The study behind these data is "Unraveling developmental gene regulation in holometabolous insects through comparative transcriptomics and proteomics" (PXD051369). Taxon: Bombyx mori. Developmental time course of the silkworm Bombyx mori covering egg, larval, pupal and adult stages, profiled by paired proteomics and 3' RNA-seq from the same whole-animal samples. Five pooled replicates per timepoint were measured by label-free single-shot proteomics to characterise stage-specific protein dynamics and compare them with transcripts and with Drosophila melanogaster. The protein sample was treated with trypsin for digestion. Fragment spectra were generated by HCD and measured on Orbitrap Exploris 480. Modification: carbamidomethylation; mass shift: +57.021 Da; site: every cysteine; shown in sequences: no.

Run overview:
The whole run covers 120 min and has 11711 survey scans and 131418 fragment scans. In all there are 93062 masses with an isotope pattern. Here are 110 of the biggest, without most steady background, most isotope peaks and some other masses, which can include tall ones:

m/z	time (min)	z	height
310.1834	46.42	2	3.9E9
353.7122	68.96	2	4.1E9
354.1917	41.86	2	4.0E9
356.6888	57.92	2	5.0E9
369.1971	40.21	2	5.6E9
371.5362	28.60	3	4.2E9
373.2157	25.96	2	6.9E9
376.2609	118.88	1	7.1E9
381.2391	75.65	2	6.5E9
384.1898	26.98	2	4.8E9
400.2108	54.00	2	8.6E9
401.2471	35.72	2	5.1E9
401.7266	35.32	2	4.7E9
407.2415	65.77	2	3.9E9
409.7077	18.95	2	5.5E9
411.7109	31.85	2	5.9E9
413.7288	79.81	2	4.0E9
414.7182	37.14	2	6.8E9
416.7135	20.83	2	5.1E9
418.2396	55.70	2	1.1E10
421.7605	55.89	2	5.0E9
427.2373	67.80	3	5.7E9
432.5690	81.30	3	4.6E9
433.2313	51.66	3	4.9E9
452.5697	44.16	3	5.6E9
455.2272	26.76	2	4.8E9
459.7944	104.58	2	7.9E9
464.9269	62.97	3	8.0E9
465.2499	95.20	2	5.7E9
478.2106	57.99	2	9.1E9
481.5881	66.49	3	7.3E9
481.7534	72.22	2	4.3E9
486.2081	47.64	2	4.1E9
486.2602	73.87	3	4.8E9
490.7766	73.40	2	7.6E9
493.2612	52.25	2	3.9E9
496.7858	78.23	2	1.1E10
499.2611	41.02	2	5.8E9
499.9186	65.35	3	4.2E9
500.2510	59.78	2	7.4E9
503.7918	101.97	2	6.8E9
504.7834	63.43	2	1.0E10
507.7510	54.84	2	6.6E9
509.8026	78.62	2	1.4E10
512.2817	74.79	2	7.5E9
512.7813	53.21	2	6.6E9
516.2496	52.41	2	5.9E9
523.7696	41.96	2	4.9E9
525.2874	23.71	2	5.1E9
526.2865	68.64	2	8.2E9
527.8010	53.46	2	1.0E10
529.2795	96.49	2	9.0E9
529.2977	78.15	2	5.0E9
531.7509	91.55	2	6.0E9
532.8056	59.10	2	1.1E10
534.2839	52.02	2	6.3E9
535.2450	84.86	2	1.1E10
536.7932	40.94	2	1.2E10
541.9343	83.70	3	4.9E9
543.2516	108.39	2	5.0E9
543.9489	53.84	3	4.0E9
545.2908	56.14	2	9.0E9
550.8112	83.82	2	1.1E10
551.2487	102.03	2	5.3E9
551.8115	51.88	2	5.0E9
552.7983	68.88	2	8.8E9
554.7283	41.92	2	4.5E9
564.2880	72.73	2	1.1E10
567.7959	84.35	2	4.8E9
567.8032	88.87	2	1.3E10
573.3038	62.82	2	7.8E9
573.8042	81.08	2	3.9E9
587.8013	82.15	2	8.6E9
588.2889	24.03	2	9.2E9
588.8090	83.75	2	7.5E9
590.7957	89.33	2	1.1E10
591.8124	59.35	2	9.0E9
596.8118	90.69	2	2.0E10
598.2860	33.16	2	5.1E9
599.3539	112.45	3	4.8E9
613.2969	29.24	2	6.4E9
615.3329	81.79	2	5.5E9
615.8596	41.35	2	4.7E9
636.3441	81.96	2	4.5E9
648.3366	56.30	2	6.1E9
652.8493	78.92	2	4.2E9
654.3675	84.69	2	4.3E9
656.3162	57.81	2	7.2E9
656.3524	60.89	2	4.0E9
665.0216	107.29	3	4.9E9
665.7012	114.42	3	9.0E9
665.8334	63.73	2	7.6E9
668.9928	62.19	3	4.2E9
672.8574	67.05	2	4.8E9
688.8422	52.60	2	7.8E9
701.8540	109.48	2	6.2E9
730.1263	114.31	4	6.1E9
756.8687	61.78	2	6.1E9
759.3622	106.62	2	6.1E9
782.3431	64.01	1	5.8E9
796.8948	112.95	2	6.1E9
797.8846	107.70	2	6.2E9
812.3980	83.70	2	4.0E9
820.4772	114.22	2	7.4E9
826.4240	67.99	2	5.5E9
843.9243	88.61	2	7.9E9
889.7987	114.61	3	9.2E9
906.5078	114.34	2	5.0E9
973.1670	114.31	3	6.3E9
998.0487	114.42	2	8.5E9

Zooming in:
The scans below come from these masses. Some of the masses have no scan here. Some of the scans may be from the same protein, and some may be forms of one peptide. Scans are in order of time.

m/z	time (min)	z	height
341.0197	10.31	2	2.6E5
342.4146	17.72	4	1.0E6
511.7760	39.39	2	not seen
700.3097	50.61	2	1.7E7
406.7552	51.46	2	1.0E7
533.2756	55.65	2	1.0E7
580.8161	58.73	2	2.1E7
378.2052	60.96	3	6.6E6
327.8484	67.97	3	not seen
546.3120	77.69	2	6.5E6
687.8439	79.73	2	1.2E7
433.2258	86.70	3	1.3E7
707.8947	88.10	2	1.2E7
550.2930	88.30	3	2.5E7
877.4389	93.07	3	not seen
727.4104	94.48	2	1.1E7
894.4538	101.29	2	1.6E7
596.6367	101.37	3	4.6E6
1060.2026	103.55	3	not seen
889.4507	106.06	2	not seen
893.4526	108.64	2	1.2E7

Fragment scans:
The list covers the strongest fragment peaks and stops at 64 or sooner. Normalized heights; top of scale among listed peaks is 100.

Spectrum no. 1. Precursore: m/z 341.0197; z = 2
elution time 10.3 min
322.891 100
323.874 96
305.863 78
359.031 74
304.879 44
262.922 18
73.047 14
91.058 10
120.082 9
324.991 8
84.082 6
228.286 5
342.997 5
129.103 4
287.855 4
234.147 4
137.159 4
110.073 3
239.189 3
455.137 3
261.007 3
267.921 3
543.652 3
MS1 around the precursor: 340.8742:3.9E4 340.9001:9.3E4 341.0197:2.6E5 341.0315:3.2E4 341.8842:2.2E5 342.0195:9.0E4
Fragment annotation: no ion series assigned
Interpretation: unknown

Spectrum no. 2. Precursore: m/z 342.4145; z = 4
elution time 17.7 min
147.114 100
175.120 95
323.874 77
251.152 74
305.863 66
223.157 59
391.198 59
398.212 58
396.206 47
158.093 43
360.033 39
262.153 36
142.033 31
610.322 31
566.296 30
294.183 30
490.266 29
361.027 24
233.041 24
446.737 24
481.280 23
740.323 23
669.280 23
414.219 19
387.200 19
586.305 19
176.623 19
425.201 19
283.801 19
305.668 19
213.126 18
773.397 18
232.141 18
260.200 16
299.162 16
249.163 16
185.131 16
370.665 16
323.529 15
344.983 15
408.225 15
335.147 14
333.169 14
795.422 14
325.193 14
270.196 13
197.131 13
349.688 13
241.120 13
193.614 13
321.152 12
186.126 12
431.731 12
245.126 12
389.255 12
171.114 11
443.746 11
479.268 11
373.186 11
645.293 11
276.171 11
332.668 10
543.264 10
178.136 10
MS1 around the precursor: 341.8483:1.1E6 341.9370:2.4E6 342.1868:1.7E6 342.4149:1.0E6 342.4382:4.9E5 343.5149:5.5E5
Fragment annotation: 175.120 -> y(1)+, 262.153 -> y(2)+, 391.198 -> y(3)+, 490.266 -> y(4)+, 349.688 -> y(6)++, 669.280 -> b(5)+, 335.147 -> b(5)++, 740.323 -> b(6)+, 370.665 -> b(6)++, 158.093 -> y(1)-NH3+, 245.126 -> y(2)-NH3+, 373.186 -> y(3)-H2O+
Interpretation: HRDMEAHVESR
Est. probability: 0.99

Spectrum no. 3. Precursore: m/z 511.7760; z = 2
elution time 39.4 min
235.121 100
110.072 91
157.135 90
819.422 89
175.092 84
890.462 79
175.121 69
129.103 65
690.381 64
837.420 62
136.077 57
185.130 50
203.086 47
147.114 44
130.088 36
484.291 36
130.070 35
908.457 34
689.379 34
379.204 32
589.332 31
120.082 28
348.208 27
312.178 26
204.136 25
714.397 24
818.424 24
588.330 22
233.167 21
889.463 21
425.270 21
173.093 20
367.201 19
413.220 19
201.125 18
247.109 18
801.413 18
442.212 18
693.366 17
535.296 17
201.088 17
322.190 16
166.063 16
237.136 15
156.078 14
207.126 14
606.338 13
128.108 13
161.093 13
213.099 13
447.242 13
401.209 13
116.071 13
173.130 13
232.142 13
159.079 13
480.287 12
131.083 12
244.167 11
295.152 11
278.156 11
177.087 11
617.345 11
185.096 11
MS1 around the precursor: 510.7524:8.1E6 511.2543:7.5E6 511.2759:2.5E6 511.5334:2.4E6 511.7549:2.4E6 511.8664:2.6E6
Fragment annotation: 147.114 -> y(1)+, 278.156 -> y(2)+, 379.204 -> y(3)+, 535.296 -> y(5)+, 606.338 -> y(6)+, 693.366 -> y(7)+, 837.420 -> y(9)+, 908.457 -> y(10)+, 185.130 -> b(2)+, 129.103 -> y(1)-H2O+, 130.088 -> y(1)-NH3+, 157.135 -> a(2)+
Interpretation: LAGSSAGVTMK isolated at M+1
Est. probability: 0.99

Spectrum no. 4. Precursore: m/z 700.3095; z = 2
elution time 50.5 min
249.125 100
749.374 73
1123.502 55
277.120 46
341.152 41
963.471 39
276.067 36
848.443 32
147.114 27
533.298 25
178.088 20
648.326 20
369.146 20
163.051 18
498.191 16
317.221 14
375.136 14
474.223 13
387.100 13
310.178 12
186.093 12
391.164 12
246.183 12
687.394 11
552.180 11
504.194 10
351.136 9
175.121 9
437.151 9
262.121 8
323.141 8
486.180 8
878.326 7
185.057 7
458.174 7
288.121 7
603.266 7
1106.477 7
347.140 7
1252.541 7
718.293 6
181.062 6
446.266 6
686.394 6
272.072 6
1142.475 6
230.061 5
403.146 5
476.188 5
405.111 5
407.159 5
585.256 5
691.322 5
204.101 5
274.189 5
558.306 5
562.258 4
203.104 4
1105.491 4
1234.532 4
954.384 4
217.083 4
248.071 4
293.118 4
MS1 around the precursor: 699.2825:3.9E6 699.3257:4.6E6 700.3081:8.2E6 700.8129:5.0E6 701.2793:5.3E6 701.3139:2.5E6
Fragment annotation: 147.114 -> y(1)+, 246.183 -> y(2)+, 317.221 -> y(3)+, 446.266 -> y(4)+, 533.298 -> y(5)+, 648.326 -> y(6)+, 749.374 -> y(7)+, 848.443 -> y(8)+, 963.471 -> y(9)+, 1123.502 -> y(10)+, 562.258 -> y(10)++, 1252.541 -> y(11)+, 277.120 -> b(2)+, 437.151 -> b(3)+, 552.180 -> b(4)+, 1105.491 -> y(10)-H2O+, 1106.477 -> y(10)-NH3+, 1234.532 -> y(11)-H2O+, 249.125 -> a(2)+, 217.083 -> int TD, 248.071 -> int CD-CO, 276.067 -> int CD, 288.121 -> int SEA, 375.136 -> int CDV, 387.100 -> int ECD-H2O, 403.146 -> int DSEA, 405.111 -> int ECD, 476.188 -> int CDVT
Interpretation: FECDVTDSEAVK
Est. probability: 0.99

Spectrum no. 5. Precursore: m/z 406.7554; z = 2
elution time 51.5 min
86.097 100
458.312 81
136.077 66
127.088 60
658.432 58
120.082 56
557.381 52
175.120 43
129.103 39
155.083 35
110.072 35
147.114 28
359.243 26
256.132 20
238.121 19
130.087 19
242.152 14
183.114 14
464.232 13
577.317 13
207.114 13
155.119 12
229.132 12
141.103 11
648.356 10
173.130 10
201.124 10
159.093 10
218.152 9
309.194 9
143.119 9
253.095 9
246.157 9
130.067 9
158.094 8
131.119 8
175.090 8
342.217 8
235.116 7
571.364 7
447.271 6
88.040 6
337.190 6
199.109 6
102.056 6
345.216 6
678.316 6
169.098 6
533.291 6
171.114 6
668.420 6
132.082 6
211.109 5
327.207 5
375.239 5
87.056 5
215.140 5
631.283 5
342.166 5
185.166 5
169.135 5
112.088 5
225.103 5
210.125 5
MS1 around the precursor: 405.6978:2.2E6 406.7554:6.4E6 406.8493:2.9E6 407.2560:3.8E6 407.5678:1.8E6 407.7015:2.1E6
Fragment annotation: 175.120 -> y(1)+, 246.157 -> y(2)+, 359.243 -> y(3)+, 458.312 -> y(4)+, 557.381 -> y(5)+, 658.432 -> y(6)+, 155.083 -> b(2)+, 256.132 -> b(3)+, 158.094 -> y(1)-NH3+, 229.132 -> y(2)-NH3+, 342.217 -> y(3)-NH3+, 238.121 -> b(3)-H2O+, 337.190 -> b(4)-H2O+, 127.088 -> a(2)+, 171.114 -> int PT-CO, 173.130 -> int TV-CO, 183.114 -> int TV-H2O, 199.109 -> int PT, 201.124 -> int TV, 86.097 -> imm. L/I, 112.088 -> imm. R-NH3
Interpretation: GPTVVLAR
Est. probability: 0.99

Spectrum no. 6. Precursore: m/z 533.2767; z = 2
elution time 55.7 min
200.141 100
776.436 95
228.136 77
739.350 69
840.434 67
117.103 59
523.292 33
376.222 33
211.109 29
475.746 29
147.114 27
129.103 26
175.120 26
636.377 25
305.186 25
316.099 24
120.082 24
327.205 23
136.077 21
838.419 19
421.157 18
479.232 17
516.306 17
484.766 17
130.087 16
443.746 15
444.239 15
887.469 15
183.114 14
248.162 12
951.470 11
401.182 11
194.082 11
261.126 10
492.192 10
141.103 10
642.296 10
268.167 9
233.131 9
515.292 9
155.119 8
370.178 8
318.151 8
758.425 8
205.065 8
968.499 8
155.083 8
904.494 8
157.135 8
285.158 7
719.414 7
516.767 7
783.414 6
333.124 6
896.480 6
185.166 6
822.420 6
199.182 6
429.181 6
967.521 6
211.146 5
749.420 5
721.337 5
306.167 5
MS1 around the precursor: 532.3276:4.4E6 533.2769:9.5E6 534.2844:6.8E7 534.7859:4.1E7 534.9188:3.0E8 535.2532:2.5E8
Fragment annotation: 147.114 -> y(1)+, 248.162 -> y(2)+, 479.232 -> y(4)+, 642.296 -> y(5)+, 739.350 -> y(6)+, 370.178 -> y(6)++, 838.419 -> y(7)+, 228.136 -> b(2)+, 327.205 -> b(3)+, 129.103 -> y(1)-H2O+, 130.087 -> y(1)-NH3+, 721.337 -> y(6)-H2O+, 211.109 -> b(2)-NH3+, 200.141 -> a(2)+, 333.124 -> int CAT, 421.157 -> int PYC, 492.192 -> int PYCA, 136.077 -> imm. Y
Interpretation: NLVPYCATK
Est. probability: 0.99

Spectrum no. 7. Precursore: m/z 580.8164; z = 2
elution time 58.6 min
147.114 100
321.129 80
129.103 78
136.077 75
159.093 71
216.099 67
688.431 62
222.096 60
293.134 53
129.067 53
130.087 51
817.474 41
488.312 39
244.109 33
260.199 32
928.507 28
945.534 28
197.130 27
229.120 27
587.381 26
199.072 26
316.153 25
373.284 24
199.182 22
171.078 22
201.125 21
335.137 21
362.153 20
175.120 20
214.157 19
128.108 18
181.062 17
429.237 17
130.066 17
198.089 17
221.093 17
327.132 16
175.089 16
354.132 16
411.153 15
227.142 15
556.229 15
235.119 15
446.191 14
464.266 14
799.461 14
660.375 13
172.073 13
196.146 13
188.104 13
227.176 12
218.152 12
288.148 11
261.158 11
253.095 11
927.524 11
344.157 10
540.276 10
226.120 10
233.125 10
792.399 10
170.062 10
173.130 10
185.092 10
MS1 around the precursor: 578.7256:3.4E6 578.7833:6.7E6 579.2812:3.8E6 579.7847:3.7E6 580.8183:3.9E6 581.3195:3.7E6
Fragment annotation: 147.114 -> y(1)+, 260.199 -> y(2)+, 373.284 -> y(3)+, 488.312 -> y(4)+, 587.381 -> y(5)+, 688.431 -> y(6)+, 817.474 -> y(7)+, 945.534 -> y(8)+, 216.099 -> b(2)+, 344.157 -> b(3)+, 129.103 -> y(1)-H2O+, 130.087 -> y(1)-NH3+, 799.461 -> y(7)-H2O+, 927.524 -> y(8)-H2O+, 928.507 -> y(8)-NH3+, 464.266 -> y(8)-H2O++, 198.089 -> b(2)-H2O+, 199.072 -> b(2)-NH3+, 327.132 -> b(3)-NH3+, 188.104 -> a(2)+, 316.153 -> int TVD, 429.237 -> int TVDL
Interpretation: TNQETVDLIK
Est. probability: 0.99

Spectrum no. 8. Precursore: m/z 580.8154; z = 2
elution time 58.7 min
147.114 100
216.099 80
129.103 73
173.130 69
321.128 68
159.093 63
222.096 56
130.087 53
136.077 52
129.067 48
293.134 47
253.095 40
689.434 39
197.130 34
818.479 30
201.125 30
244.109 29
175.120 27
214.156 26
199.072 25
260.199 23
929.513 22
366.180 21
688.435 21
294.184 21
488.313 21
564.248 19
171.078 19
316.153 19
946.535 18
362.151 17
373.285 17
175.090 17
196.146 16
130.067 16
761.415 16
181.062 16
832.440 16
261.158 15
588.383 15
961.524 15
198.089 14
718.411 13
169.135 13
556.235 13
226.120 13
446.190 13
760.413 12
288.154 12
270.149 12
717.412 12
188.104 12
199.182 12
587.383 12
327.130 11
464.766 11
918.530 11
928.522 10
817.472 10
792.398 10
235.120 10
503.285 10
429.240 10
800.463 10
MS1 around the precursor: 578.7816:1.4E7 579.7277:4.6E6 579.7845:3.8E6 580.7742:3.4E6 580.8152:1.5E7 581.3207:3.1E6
The same precursor as scan 7 and at about the same time. Shared peaks include scan 7's b(2)+, y(1)+, y(2)+, y(3)+, y(4)+, y(5)+, y(6)+ and y(7)+.
Fragment annotation: 147.114 -> y(1)+, 260.199 -> y(2)+, 373.285 -> y(3)+, 488.313 -> y(4)+, 587.383 -> y(5)+, 688.435 -> y(6)+, 817.472 -> y(7)+, 216.099 -> b(2)+, 129.103 -> y(1)-H2O+, 130.087 -> y(1)-NH3+, 198.089 -> b(2)-H2O+, 199.072 -> b(2)-NH3+, 327.130 -> b(3)-NH3+, 556.235 -> b(5)-H2O+, 188.104 -> a(2)+, 316.153 -> int TVD, 429.240 -> int TVDL
Interpretation: TNQETVDLIK
Est. probability: 0.99

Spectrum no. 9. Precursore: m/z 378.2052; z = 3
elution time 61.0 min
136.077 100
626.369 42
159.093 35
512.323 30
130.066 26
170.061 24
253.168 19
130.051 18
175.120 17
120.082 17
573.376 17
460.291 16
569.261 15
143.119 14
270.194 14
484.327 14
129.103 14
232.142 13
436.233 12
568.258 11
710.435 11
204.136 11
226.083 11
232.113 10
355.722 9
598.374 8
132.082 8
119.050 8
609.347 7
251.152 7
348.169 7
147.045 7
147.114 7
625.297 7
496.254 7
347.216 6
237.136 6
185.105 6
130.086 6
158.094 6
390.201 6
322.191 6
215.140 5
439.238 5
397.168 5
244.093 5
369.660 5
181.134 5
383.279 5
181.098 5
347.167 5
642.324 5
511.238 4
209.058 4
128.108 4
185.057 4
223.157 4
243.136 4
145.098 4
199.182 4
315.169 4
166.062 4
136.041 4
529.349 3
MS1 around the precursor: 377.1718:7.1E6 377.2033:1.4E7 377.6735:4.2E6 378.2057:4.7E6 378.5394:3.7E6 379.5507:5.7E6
Fragment annotation: 175.120 -> y(1)+, 460.291 -> y(4)+, 573.376 -> y(5)+, 710.435 -> y(6)+, 355.722 -> y(6)++, 158.094 -> y(1)-NH3+, 397.168 -> int CVH, 136.077 -> imm. Y
Interpretation: YCVHLLATR
Est. probability: 0.95

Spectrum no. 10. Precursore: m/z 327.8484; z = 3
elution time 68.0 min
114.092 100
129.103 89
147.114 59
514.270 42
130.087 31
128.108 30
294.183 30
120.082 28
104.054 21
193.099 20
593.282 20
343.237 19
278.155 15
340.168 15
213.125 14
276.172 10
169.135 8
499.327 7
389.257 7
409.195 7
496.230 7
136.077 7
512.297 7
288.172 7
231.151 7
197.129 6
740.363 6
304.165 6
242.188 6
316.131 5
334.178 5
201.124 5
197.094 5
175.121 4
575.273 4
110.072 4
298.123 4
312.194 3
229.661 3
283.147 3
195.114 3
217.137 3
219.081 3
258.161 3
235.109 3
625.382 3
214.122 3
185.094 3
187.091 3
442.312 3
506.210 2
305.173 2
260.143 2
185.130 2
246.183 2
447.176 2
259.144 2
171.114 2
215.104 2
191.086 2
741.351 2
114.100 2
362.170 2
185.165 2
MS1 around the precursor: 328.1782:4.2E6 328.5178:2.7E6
Fragment annotation: 147.114 -> y(1)+, 278.155 -> y(2)+, 409.195 -> y(3)+, 496.230 -> y(4)+, 593.282 -> y(5)+, 242.188 -> b(2)+, 389.257 -> b(3)+, 129.103 -> y(1)-H2O+, 130.087 -> y(1)-NH3+, 260.143 -> y(2)-H2O+, 575.273 -> y(5)-H2O+, 362.170 -> y(6)-NH3++, 447.176 -> int PSMM, 104.054 -> imm. M, 120.082 -> imm. F
Interpretation: IKFPSMMK
Est. probability: 0.99

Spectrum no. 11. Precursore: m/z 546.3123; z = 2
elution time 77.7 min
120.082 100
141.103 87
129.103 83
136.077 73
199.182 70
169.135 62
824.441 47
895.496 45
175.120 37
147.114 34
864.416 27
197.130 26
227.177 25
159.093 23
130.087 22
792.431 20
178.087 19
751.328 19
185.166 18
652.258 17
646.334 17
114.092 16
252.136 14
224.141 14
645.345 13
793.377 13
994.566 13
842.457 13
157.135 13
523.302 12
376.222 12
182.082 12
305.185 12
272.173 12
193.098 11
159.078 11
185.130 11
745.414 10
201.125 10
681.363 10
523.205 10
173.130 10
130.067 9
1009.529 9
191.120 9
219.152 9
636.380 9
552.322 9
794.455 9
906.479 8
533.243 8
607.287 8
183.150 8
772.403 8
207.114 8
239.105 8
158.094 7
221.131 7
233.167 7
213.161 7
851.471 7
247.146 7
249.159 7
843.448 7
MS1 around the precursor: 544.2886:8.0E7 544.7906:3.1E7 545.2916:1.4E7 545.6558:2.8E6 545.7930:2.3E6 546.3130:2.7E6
Fragment annotation: 147.114 -> y(1)+, 645.345 -> y(6)+, 792.431 -> y(7)+, 213.161 -> b(2)+, 129.103 -> y(1)-H2O+, 130.087 -> y(1)-NH3+, 185.166 -> a(2)+, 120.082 -> imm. F
Interpretation: VLSFALQEGK
Est. probability: 0.45

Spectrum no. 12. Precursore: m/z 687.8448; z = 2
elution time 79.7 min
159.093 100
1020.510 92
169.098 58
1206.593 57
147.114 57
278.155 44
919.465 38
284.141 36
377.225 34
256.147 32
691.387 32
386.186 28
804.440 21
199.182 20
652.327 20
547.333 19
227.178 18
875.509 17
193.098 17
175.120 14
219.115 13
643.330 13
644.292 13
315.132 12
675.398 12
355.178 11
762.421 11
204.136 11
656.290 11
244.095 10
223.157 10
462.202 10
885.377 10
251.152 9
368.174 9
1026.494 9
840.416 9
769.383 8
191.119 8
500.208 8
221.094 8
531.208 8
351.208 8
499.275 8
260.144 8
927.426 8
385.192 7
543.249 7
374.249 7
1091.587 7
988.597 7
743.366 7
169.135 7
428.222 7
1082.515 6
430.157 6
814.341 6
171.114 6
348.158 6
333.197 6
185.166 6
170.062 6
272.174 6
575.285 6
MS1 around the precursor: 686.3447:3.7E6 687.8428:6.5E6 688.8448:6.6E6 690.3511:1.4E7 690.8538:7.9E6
Fragment annotation: 147.114 -> y(1)+, 278.155 -> y(2)+, 377.225 -> y(3)+, 547.333 -> y(5)+, 675.398 -> y(6)+, 804.440 -> y(7)+, 919.465 -> y(8)+, 1020.510 -> y(9)+, 1206.593 -> y(10)+, 652.327 -> y(11)++, 169.098 -> b(2)+, 355.178 -> b(3)+, 885.377 -> b(8)+, 260.144 -> y(2)-H2O+, 171.114 -> int GI, 256.147 -> int PW-CO, 284.141 -> int PW, 315.132 -> int EQG, 385.192 -> int PWT, 159.093 -> imm. W
Interpretation: APWTDEQGIVMK
Est. probability: 0.99
Another precursor seems to contribute: FTHILAPATAFGK (2+, m/z 687.39): 204.136 -> y(2)+, 351.208 -> y(3)+, 386.186 -> b(3)+, 691.387 -> y(7)+, 762.421 -> y(8)+, 875.509 -> y(9)+, 988.597 -> y(10)+

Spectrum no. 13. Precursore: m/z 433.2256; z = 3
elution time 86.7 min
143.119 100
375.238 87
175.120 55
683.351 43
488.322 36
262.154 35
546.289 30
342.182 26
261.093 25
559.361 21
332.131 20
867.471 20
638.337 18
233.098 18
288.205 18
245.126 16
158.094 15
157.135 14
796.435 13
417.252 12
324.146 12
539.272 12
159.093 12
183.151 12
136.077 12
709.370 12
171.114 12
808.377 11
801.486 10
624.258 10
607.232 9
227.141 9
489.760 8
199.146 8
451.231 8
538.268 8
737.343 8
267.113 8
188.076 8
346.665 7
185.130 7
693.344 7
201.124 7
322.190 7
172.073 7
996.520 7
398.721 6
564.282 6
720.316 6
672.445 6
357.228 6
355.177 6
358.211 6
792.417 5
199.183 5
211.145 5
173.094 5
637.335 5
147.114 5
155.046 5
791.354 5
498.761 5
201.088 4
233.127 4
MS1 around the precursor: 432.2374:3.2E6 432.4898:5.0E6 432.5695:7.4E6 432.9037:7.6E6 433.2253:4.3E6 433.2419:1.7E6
Fragment annotation: 175.120 -> y(1)+, 288.205 -> y(2)+, 417.252 -> y(3)+, 546.289 -> y(4)+, 683.351 -> y(5)+, 342.182 -> y(5)++, 796.435 -> y(6)+, 398.721 -> y(6)++, 867.471 -> y(7)+, 996.520 -> y(8)+, 498.761 -> y(8)++, 564.282 -> y(9)++, 171.114 -> b(2)+, 158.094 -> y(1)-NH3+, 489.760 -> y(8)-H2O++, 143.119 -> a(2)+, 322.190 -> int ALH, 332.131 -> int MEA, 451.231 -> int EALH
Interpretation: GLMEALHEELR
Est. probability: 0.99

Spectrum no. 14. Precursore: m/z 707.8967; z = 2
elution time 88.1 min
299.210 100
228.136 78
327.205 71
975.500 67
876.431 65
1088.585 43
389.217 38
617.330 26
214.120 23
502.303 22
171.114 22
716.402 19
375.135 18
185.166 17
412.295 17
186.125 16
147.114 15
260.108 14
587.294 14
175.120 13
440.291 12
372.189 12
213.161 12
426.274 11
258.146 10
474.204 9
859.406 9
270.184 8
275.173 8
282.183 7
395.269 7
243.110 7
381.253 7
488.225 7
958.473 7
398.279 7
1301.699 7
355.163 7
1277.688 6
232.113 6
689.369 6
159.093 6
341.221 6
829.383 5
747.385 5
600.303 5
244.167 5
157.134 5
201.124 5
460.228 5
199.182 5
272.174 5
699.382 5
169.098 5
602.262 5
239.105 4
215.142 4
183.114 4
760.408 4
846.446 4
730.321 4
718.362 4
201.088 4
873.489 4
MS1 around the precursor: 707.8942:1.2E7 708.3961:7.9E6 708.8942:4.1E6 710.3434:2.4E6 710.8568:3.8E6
Fragment annotation: 147.114 -> y(1)+, 275.173 -> y(2)+, 389.217 -> y(3)+, 502.303 -> y(4)+, 617.330 -> y(5)+, 716.402 -> y(6)+, 876.431 -> y(7)+, 975.500 -> y(8)+, 1088.585 -> y(9)+, 1301.699 -> y(12)+, 171.114 -> b(2)+, 228.136 -> b(3)+, 327.205 -> b(4)+, 440.291 -> b(5)+, 258.146 -> y(2)-NH3+, 372.189 -> y(3)-NH3+, 600.303 -> y(5)-NH3+, 859.406 -> y(7)-NH3+, 958.473 -> y(8)-NH3+, 299.210 -> a(4)+, 412.295 -> a(5)+, 185.166 -> int VI-CO, 213.161 -> int VI, 214.120 -> int GGV, 232.113 -> int VC-CO, 243.110 -> int NQ, 260.108 -> int VC, 270.184 -> int GVI, 375.135 -> int CVD, 474.204 -> int VCVD
Interpretation: LGGVIVCVDINQK
Est. probability: 0.99

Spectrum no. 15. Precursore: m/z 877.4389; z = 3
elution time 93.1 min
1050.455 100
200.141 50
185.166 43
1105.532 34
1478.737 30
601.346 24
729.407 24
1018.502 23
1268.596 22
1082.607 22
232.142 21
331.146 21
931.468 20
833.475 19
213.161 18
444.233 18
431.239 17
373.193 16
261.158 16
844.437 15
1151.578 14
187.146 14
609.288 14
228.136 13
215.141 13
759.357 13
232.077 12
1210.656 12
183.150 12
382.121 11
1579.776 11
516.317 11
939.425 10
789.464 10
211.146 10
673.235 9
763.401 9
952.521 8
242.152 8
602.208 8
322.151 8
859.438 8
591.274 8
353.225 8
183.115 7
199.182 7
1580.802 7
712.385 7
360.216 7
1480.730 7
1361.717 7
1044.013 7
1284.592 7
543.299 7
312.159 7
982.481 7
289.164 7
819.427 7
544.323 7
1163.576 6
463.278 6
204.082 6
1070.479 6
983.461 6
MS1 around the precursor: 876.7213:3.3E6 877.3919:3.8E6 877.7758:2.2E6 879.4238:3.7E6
Fragment annotation: 289.164 -> y(2)+, 431.239 -> y(4)+, 544.323 -> y(5)+, 601.346 -> y(6)+, 729.407 -> y(7)+, 844.437 -> y(8)+, 931.468 -> y(9)+, 1018.502 -> y(10)+, 1105.532 -> y(11)+, 1268.596 -> y(12)+, 1478.737 -> y(14)+, 1579.776 -> y(15)+, 1044.013 -> y(19)++, 213.161 -> b(2)+, 373.193 -> b(3)+, 444.233 -> b(4)+, 543.299 -> b(5)+, 1151.578 -> b(10)+, 1361.717 -> b(12)+, 712.385 -> y(7)-NH3+, 185.166 -> a(2)+, 242.152 -> int GLA, 322.151 -> int PSH, 331.146 -> int VCA
Interpretation: LVCAVPSHWTPLYSSSDQGLAANR isolated at M+1
Est. probability: 0.99

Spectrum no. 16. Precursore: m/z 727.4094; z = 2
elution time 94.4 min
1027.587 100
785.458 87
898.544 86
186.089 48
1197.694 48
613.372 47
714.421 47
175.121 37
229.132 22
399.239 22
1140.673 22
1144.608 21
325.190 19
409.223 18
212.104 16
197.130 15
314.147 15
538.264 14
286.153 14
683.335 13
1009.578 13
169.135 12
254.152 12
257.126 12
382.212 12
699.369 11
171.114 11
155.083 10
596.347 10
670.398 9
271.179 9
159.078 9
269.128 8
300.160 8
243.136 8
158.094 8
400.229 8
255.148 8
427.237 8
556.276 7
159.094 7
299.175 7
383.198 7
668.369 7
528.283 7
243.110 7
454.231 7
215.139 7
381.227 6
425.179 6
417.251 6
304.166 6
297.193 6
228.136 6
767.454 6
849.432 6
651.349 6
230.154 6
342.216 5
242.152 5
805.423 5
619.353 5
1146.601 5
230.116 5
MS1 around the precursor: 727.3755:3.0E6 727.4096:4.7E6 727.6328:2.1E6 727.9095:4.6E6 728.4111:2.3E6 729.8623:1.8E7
Fragment annotation: 175.121 -> y(1)+, 304.166 -> y(2)+, 417.251 -> y(3)+, 613.372 -> y(5)+, 714.421 -> y(6)+, 785.458 -> y(7)+, 898.544 -> y(8)+, 1027.587 -> y(9)+, 1140.673 -> y(10)+, 1197.694 -> y(11)+, 186.089 -> b(3)+, 257.126 -> b(4)+, 314.147 -> b(5)+, 427.237 -> b(6)+, 556.276 -> b(7)+, 286.153 -> y(2)-H2O+, 399.239 -> y(3)-H2O+, 596.347 -> y(5)-NH3+, 767.454 -> y(7)-H2O+, 1009.578 -> y(9)-H2O+, 409.223 -> b(6)-H2O+, 538.264 -> b(7)-H2O+, 651.349 -> b(8)-H2O+, 158.094 -> a(3)+, 229.132 -> a(4)+, 528.283 -> a(7)+, 169.135 -> int PV-CO, 171.114 -> int GL, 197.130 -> int PV, 215.139 -> int LE-CO, 242.152 -> int AGL, 243.136 -> int LE, 299.175 -> int GAGL, 300.160 -> int GLE
Interpretation: GAGAGLELATPVLER
Est. probability: 0.99

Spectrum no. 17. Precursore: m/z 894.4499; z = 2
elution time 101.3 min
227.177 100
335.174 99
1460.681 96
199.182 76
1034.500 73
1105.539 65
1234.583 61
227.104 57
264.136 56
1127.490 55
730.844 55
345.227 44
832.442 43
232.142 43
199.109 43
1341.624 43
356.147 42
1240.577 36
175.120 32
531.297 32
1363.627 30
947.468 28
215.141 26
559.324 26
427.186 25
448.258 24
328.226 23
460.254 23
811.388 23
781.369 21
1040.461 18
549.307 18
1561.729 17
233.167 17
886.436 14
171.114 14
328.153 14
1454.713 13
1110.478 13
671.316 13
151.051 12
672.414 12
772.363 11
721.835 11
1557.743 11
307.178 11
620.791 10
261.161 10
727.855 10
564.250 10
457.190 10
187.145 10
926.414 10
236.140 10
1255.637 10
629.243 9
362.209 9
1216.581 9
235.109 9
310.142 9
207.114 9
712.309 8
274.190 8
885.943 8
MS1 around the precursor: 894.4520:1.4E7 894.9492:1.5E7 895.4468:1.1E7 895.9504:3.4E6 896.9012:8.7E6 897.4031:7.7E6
Fragment annotation: 175.120 -> y(1)+, 274.190 -> y(2)+, 345.227 -> y(3)+, 460.254 -> y(4)+, 559.324 -> y(5)+, 672.414 -> y(6)+, 832.442 -> y(7)+, 947.468 -> y(8)+, 1034.500 -> y(9)+, 1105.539 -> y(10)+, 1234.583 -> y(11)+, 1363.627 -> y(12)+, 1460.681 -> y(13)+, 730.844 -> y(13)++, 1561.729 -> y(14)+, 781.369 -> y(14)++, 227.177 -> b(2)+, 328.226 -> b(3)+, 1216.581 -> y(11)-H2O+, 721.835 -> y(13)-H2O++, 772.363 -> y(14)-H2O++, 199.182 -> a(2)+, 885.943 -> parent-NH3++, 171.114 -> int AV, 187.145 -> int LT-CO, 199.109 -> int TP, 215.141 -> int LT, 227.104 -> int PE, 310.142 -> int TPE-H2O, 328.153 -> int TPE, 356.147 -> int PEE, 427.186 -> int PEEA, 629.243 -> int PEEASD
Interpretation: ILTPEEASDCIVDAVR
Est. probability: 0.99

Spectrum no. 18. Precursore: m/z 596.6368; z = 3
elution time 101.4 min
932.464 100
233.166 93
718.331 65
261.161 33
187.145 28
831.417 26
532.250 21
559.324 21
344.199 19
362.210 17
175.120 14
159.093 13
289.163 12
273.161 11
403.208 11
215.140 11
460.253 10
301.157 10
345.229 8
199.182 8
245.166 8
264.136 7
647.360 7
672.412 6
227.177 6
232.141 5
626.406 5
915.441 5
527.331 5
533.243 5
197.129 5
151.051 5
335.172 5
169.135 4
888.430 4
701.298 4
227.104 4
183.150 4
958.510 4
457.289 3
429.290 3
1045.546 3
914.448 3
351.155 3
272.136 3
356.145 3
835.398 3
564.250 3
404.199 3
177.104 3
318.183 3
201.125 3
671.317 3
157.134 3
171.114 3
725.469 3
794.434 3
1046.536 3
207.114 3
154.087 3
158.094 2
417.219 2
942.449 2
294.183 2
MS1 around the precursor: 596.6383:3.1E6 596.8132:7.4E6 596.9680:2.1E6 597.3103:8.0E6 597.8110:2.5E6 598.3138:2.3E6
The same neutral mass as scan 17, in a different charge state and at about the same time. Recurring here: scan 17's b(2)+, y(1)+, y(3)+, y(4)+, y(5)+ and y(6)+.
Fragment annotation: 175.120 -> y(1)+, 345.229 -> y(3)+, 460.253 -> y(4)+, 559.324 -> y(5)+, 672.412 -> y(6)+, 227.177 -> b(2)+, 158.094 -> y(1)-NH3+, 199.182 -> a(2)+
Interpretation: ILTPEEASDCIVDAVR
Est. probability: 0.90

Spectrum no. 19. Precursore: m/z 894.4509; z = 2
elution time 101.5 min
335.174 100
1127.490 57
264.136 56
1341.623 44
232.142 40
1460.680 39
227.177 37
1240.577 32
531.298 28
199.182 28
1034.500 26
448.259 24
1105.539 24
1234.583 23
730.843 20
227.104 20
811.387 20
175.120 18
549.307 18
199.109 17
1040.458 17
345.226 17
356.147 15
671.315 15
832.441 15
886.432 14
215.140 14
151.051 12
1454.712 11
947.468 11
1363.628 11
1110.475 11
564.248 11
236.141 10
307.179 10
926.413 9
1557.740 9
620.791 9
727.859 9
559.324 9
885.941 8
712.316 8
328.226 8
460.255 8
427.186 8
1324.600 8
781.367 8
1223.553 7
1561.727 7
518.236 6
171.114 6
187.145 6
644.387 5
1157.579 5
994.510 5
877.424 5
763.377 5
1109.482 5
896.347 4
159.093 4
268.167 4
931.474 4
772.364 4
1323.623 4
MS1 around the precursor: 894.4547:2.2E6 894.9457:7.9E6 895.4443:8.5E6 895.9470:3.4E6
Same neutral mass as scan 18, in a different charge state and at about the same time. Shared peaks include that scan's b(2)+, y(1)+, y(3)+, y(4)+ and y(5)+.
Fragment annotation: 175.120 -> y(1)+, 345.226 -> y(3)+, 460.255 -> y(4)+, 559.324 -> y(5)+, 832.441 -> y(7)+, 947.468 -> y(8)+, 1034.500 -> y(9)+, 1105.539 -> y(10)+, 1234.583 -> y(11)+, 1363.628 -> y(12)+, 1460.680 -> y(13)+, 730.843 -> y(13)++, 1561.727 -> y(14)+, 781.367 -> y(14)++, 227.177 -> b(2)+, 328.226 -> b(3)+, 772.364 -> y(14)-H2O++, 199.182 -> a(2)+, 885.941 -> parent-NH3++, 356.147 -> int PEE, 427.186 -> int PEEA
Interpretation: ILTPEEASDCIVDAVR
Est. probability: 0.99

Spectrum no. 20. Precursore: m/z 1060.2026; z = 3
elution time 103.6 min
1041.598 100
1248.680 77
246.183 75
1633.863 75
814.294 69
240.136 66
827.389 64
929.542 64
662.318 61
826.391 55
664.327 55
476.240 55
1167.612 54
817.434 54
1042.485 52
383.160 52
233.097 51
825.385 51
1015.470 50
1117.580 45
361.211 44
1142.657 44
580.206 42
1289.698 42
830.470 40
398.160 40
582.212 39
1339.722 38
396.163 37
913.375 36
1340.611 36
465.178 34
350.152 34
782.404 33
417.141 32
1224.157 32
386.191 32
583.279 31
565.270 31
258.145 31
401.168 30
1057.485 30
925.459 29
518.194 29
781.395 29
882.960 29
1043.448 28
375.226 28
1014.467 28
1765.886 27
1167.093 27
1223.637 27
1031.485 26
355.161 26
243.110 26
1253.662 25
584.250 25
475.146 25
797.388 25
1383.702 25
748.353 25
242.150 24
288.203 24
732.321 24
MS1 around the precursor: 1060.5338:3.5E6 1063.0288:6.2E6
Fragment annotation: 288.203 -> y(2)+, 797.388 -> y(7)+, 925.459 -> y(8)+, 1248.680 -> y(11)+, 1633.863 -> y(14)+, 817.434 -> y(14)++, 882.960 -> y(15)++, 1117.580 -> y(20)++, 1167.093 -> y(21)++, 1223.637 -> y(22)++, 401.168 -> b(4)+, 732.321 -> b(7)+, 383.160 -> b(4)-H2O+, 583.279 -> b(6)-H2O+, 827.389 -> b(8)-H2O+, 258.145 -> a(3)+, 242.150 -> int AGI, 243.110 -> int NAG, 386.191 -> int PCK
Interpretation: EVGDVTMLVNNAGIMPCKPLLQHGEGEIR isolated at M+1
Est. probability: 0.80

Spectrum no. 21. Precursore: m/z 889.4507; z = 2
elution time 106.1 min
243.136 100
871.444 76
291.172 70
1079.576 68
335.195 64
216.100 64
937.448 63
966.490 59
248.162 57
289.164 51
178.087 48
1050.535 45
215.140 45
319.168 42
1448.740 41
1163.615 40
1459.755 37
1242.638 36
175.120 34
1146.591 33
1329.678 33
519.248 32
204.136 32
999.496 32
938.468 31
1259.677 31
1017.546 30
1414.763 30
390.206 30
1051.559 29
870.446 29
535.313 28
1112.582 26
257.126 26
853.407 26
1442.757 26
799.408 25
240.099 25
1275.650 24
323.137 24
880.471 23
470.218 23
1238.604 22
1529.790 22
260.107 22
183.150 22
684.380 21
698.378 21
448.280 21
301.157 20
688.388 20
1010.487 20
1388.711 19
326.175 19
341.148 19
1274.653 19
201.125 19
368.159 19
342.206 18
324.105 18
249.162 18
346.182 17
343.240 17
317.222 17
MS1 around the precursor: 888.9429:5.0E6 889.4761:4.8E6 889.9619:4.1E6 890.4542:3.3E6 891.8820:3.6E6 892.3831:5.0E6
Fragment annotation: 175.120 -> y(1)+, 1010.487 -> y(8)+, 1238.604 -> y(10)+, 1448.740 -> y(12)+
Interpretation: TN[+0.9840]LPIDLTEAEIEYR
Est. probability: 0.20
Close rivals: TNLPIDLTEAEIEYR isolated at M+1 (prob. 0.05)
A deamidated peptide is hard to tell from a heavier isotope of the unmodified one.

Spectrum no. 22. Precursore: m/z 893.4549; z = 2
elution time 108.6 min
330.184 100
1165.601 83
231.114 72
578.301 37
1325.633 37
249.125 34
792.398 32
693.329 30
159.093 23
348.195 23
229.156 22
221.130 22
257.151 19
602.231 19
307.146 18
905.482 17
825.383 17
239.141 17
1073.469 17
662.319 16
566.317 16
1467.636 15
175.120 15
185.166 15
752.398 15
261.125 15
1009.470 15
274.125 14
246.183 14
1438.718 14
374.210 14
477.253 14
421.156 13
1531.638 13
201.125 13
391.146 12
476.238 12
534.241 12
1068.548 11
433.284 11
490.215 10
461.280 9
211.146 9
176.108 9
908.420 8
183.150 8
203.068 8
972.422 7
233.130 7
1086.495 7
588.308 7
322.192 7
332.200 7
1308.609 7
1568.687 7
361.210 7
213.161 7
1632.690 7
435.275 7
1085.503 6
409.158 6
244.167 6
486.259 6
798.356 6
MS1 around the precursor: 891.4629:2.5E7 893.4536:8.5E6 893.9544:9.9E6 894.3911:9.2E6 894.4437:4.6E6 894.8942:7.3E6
Fragment annotation: 307.146 -> y(2)+, 477.253 -> y(4)+, 578.301 -> y(5)+, 693.329 -> y(6)+, 792.398 -> y(7)+, 905.482 -> y(8)+, 1068.548 -> y(9)+, 1165.601 -> y(10)+, 1325.633 -> y(11)+, 1438.718 -> y(12)+, 249.125 -> b(2)+, 348.195 -> b(3)+, 461.280 -> b(4)+, 1308.609 -> y(11)-NH3+, 231.114 -> b(2)-H2O+, 330.184 -> b(3)-H2O+, 221.130 -> a(2)+, 433.284 -> a(4)+, 185.166 -> int VI-CO, 201.125 -> int TV, 213.161 -> int VI, 233.130 -> int PY-CO, 261.125 -> int PY, 274.125 -> int IC, 374.210 -> int PYI, 421.156 -> int CPY, 534.241 -> int ICPY, 588.308 -> int PYIVD
Interpretation: FTVICPYIVDTGLCK
Est. probability: 0.99

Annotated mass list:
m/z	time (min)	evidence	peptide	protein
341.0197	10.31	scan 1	unknown	-
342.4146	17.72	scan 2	HRDMEAHVESR	TLDc domain-containing protein (A0A8R2HMR4)
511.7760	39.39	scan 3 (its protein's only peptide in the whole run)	LAGSSAGVTMK isolated at M+1	Coatomer subunit gamma (A0A8R2ATF8) (rests on one peptide)
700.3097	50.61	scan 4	FECDVTDSEAVK	Short-chain dehydrogenase/reductase 3 (A0A8R2C4W9)
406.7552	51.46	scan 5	GPTVVLAR	TLDc domain-containing protein (A0A8R2HMR4)
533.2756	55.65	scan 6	NLVPYCATK	Short-chain dehydrogenase/reductase 3 (A0A8R2C4W9)
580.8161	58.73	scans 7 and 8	TNQETVDLIK	Short-chain dehydrogenase/reductase 3 (A0A8R2C4W9)
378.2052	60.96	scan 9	YCVHLLATR	TLDc domain-containing protein (A0A8R2HMR4)
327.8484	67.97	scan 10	IKFPSMMK	Short-chain dehydrogenase/reductase 3 (A0A8R2C4W9)
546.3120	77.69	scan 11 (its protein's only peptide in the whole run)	VLSFALQEGK (only a guess)	Protein tyrosine phosphatase domain-containing protein 1 (A0A8R2M5X9), if the peptide is right (rests on one peptide)
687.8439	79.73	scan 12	APWTDEQGIVMK	Short-chain dehydrogenase/reductase 3 (A0A8R2C4W9)
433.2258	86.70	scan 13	GLMEALHEELR	Short-chain dehydrogenase/reductase 3 (A0A8R2C4W9)
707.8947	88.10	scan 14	LGGVIVCVDINQK	Short-chain dehydrogenase/reductase 3 (A0A8R2C4W9)
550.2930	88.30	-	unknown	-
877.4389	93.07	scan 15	LVCAVPSHWTPLYSSSDQGLAANR isolated at M+1	TLDc domain-containing protein (A0A8R2HMR4)
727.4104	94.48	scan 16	GAGAGLELATPVLER	TLDc domain-containing protein (A0A8R2HMR4)
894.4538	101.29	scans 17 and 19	ILTPEEASDCIVDAVR	Short-chain dehydrogenase/reductase 3 (A0A8R2C4W9)
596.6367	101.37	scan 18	ILTPEEASDCIVDAVR	Short-chain dehydrogenase/reductase 3 (A0A8R2C4W9)
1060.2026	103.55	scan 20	EVGDVTMLVNNAGIMPCKPLLQHGEGEIR isolated at M+1 (uncertain)	Short-chain dehydrogenase/reductase 3 (A0A8R2C4W9), if the peptide is right
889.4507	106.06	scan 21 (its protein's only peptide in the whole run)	TN[+0.9840]LPIDLTEAEIEYR (only a guess)	Coatomer subunit gamma (A0A8R2ATF8), if the peptide is right (rests on one peptide)
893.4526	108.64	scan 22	FTVICPYIVDTGLCK	Short-chain dehydrogenase/reductase 3 (A0A8R2C4W9)

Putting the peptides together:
- Scans 2, 5, 9, 15 and 16: 5 peptides of TLDc domain-containing protein (A0A8R2HMR4). These scans cover residues 218-252, 296-319 and 329-336 of its 486 residues.
- Scans 4, 6, 7, 8, 10, 12, 13, 14, 17, 18, 19 and 22: 9 peptides of Short-chain dehydrogenase/reductase 3 (A0A8R2C4W9). These scans cover residues 19-30, 93-115, 124-135, 215-223, 228-238, 249-263 and 267-290 of its 331 residues. Scan 20 may belong here too.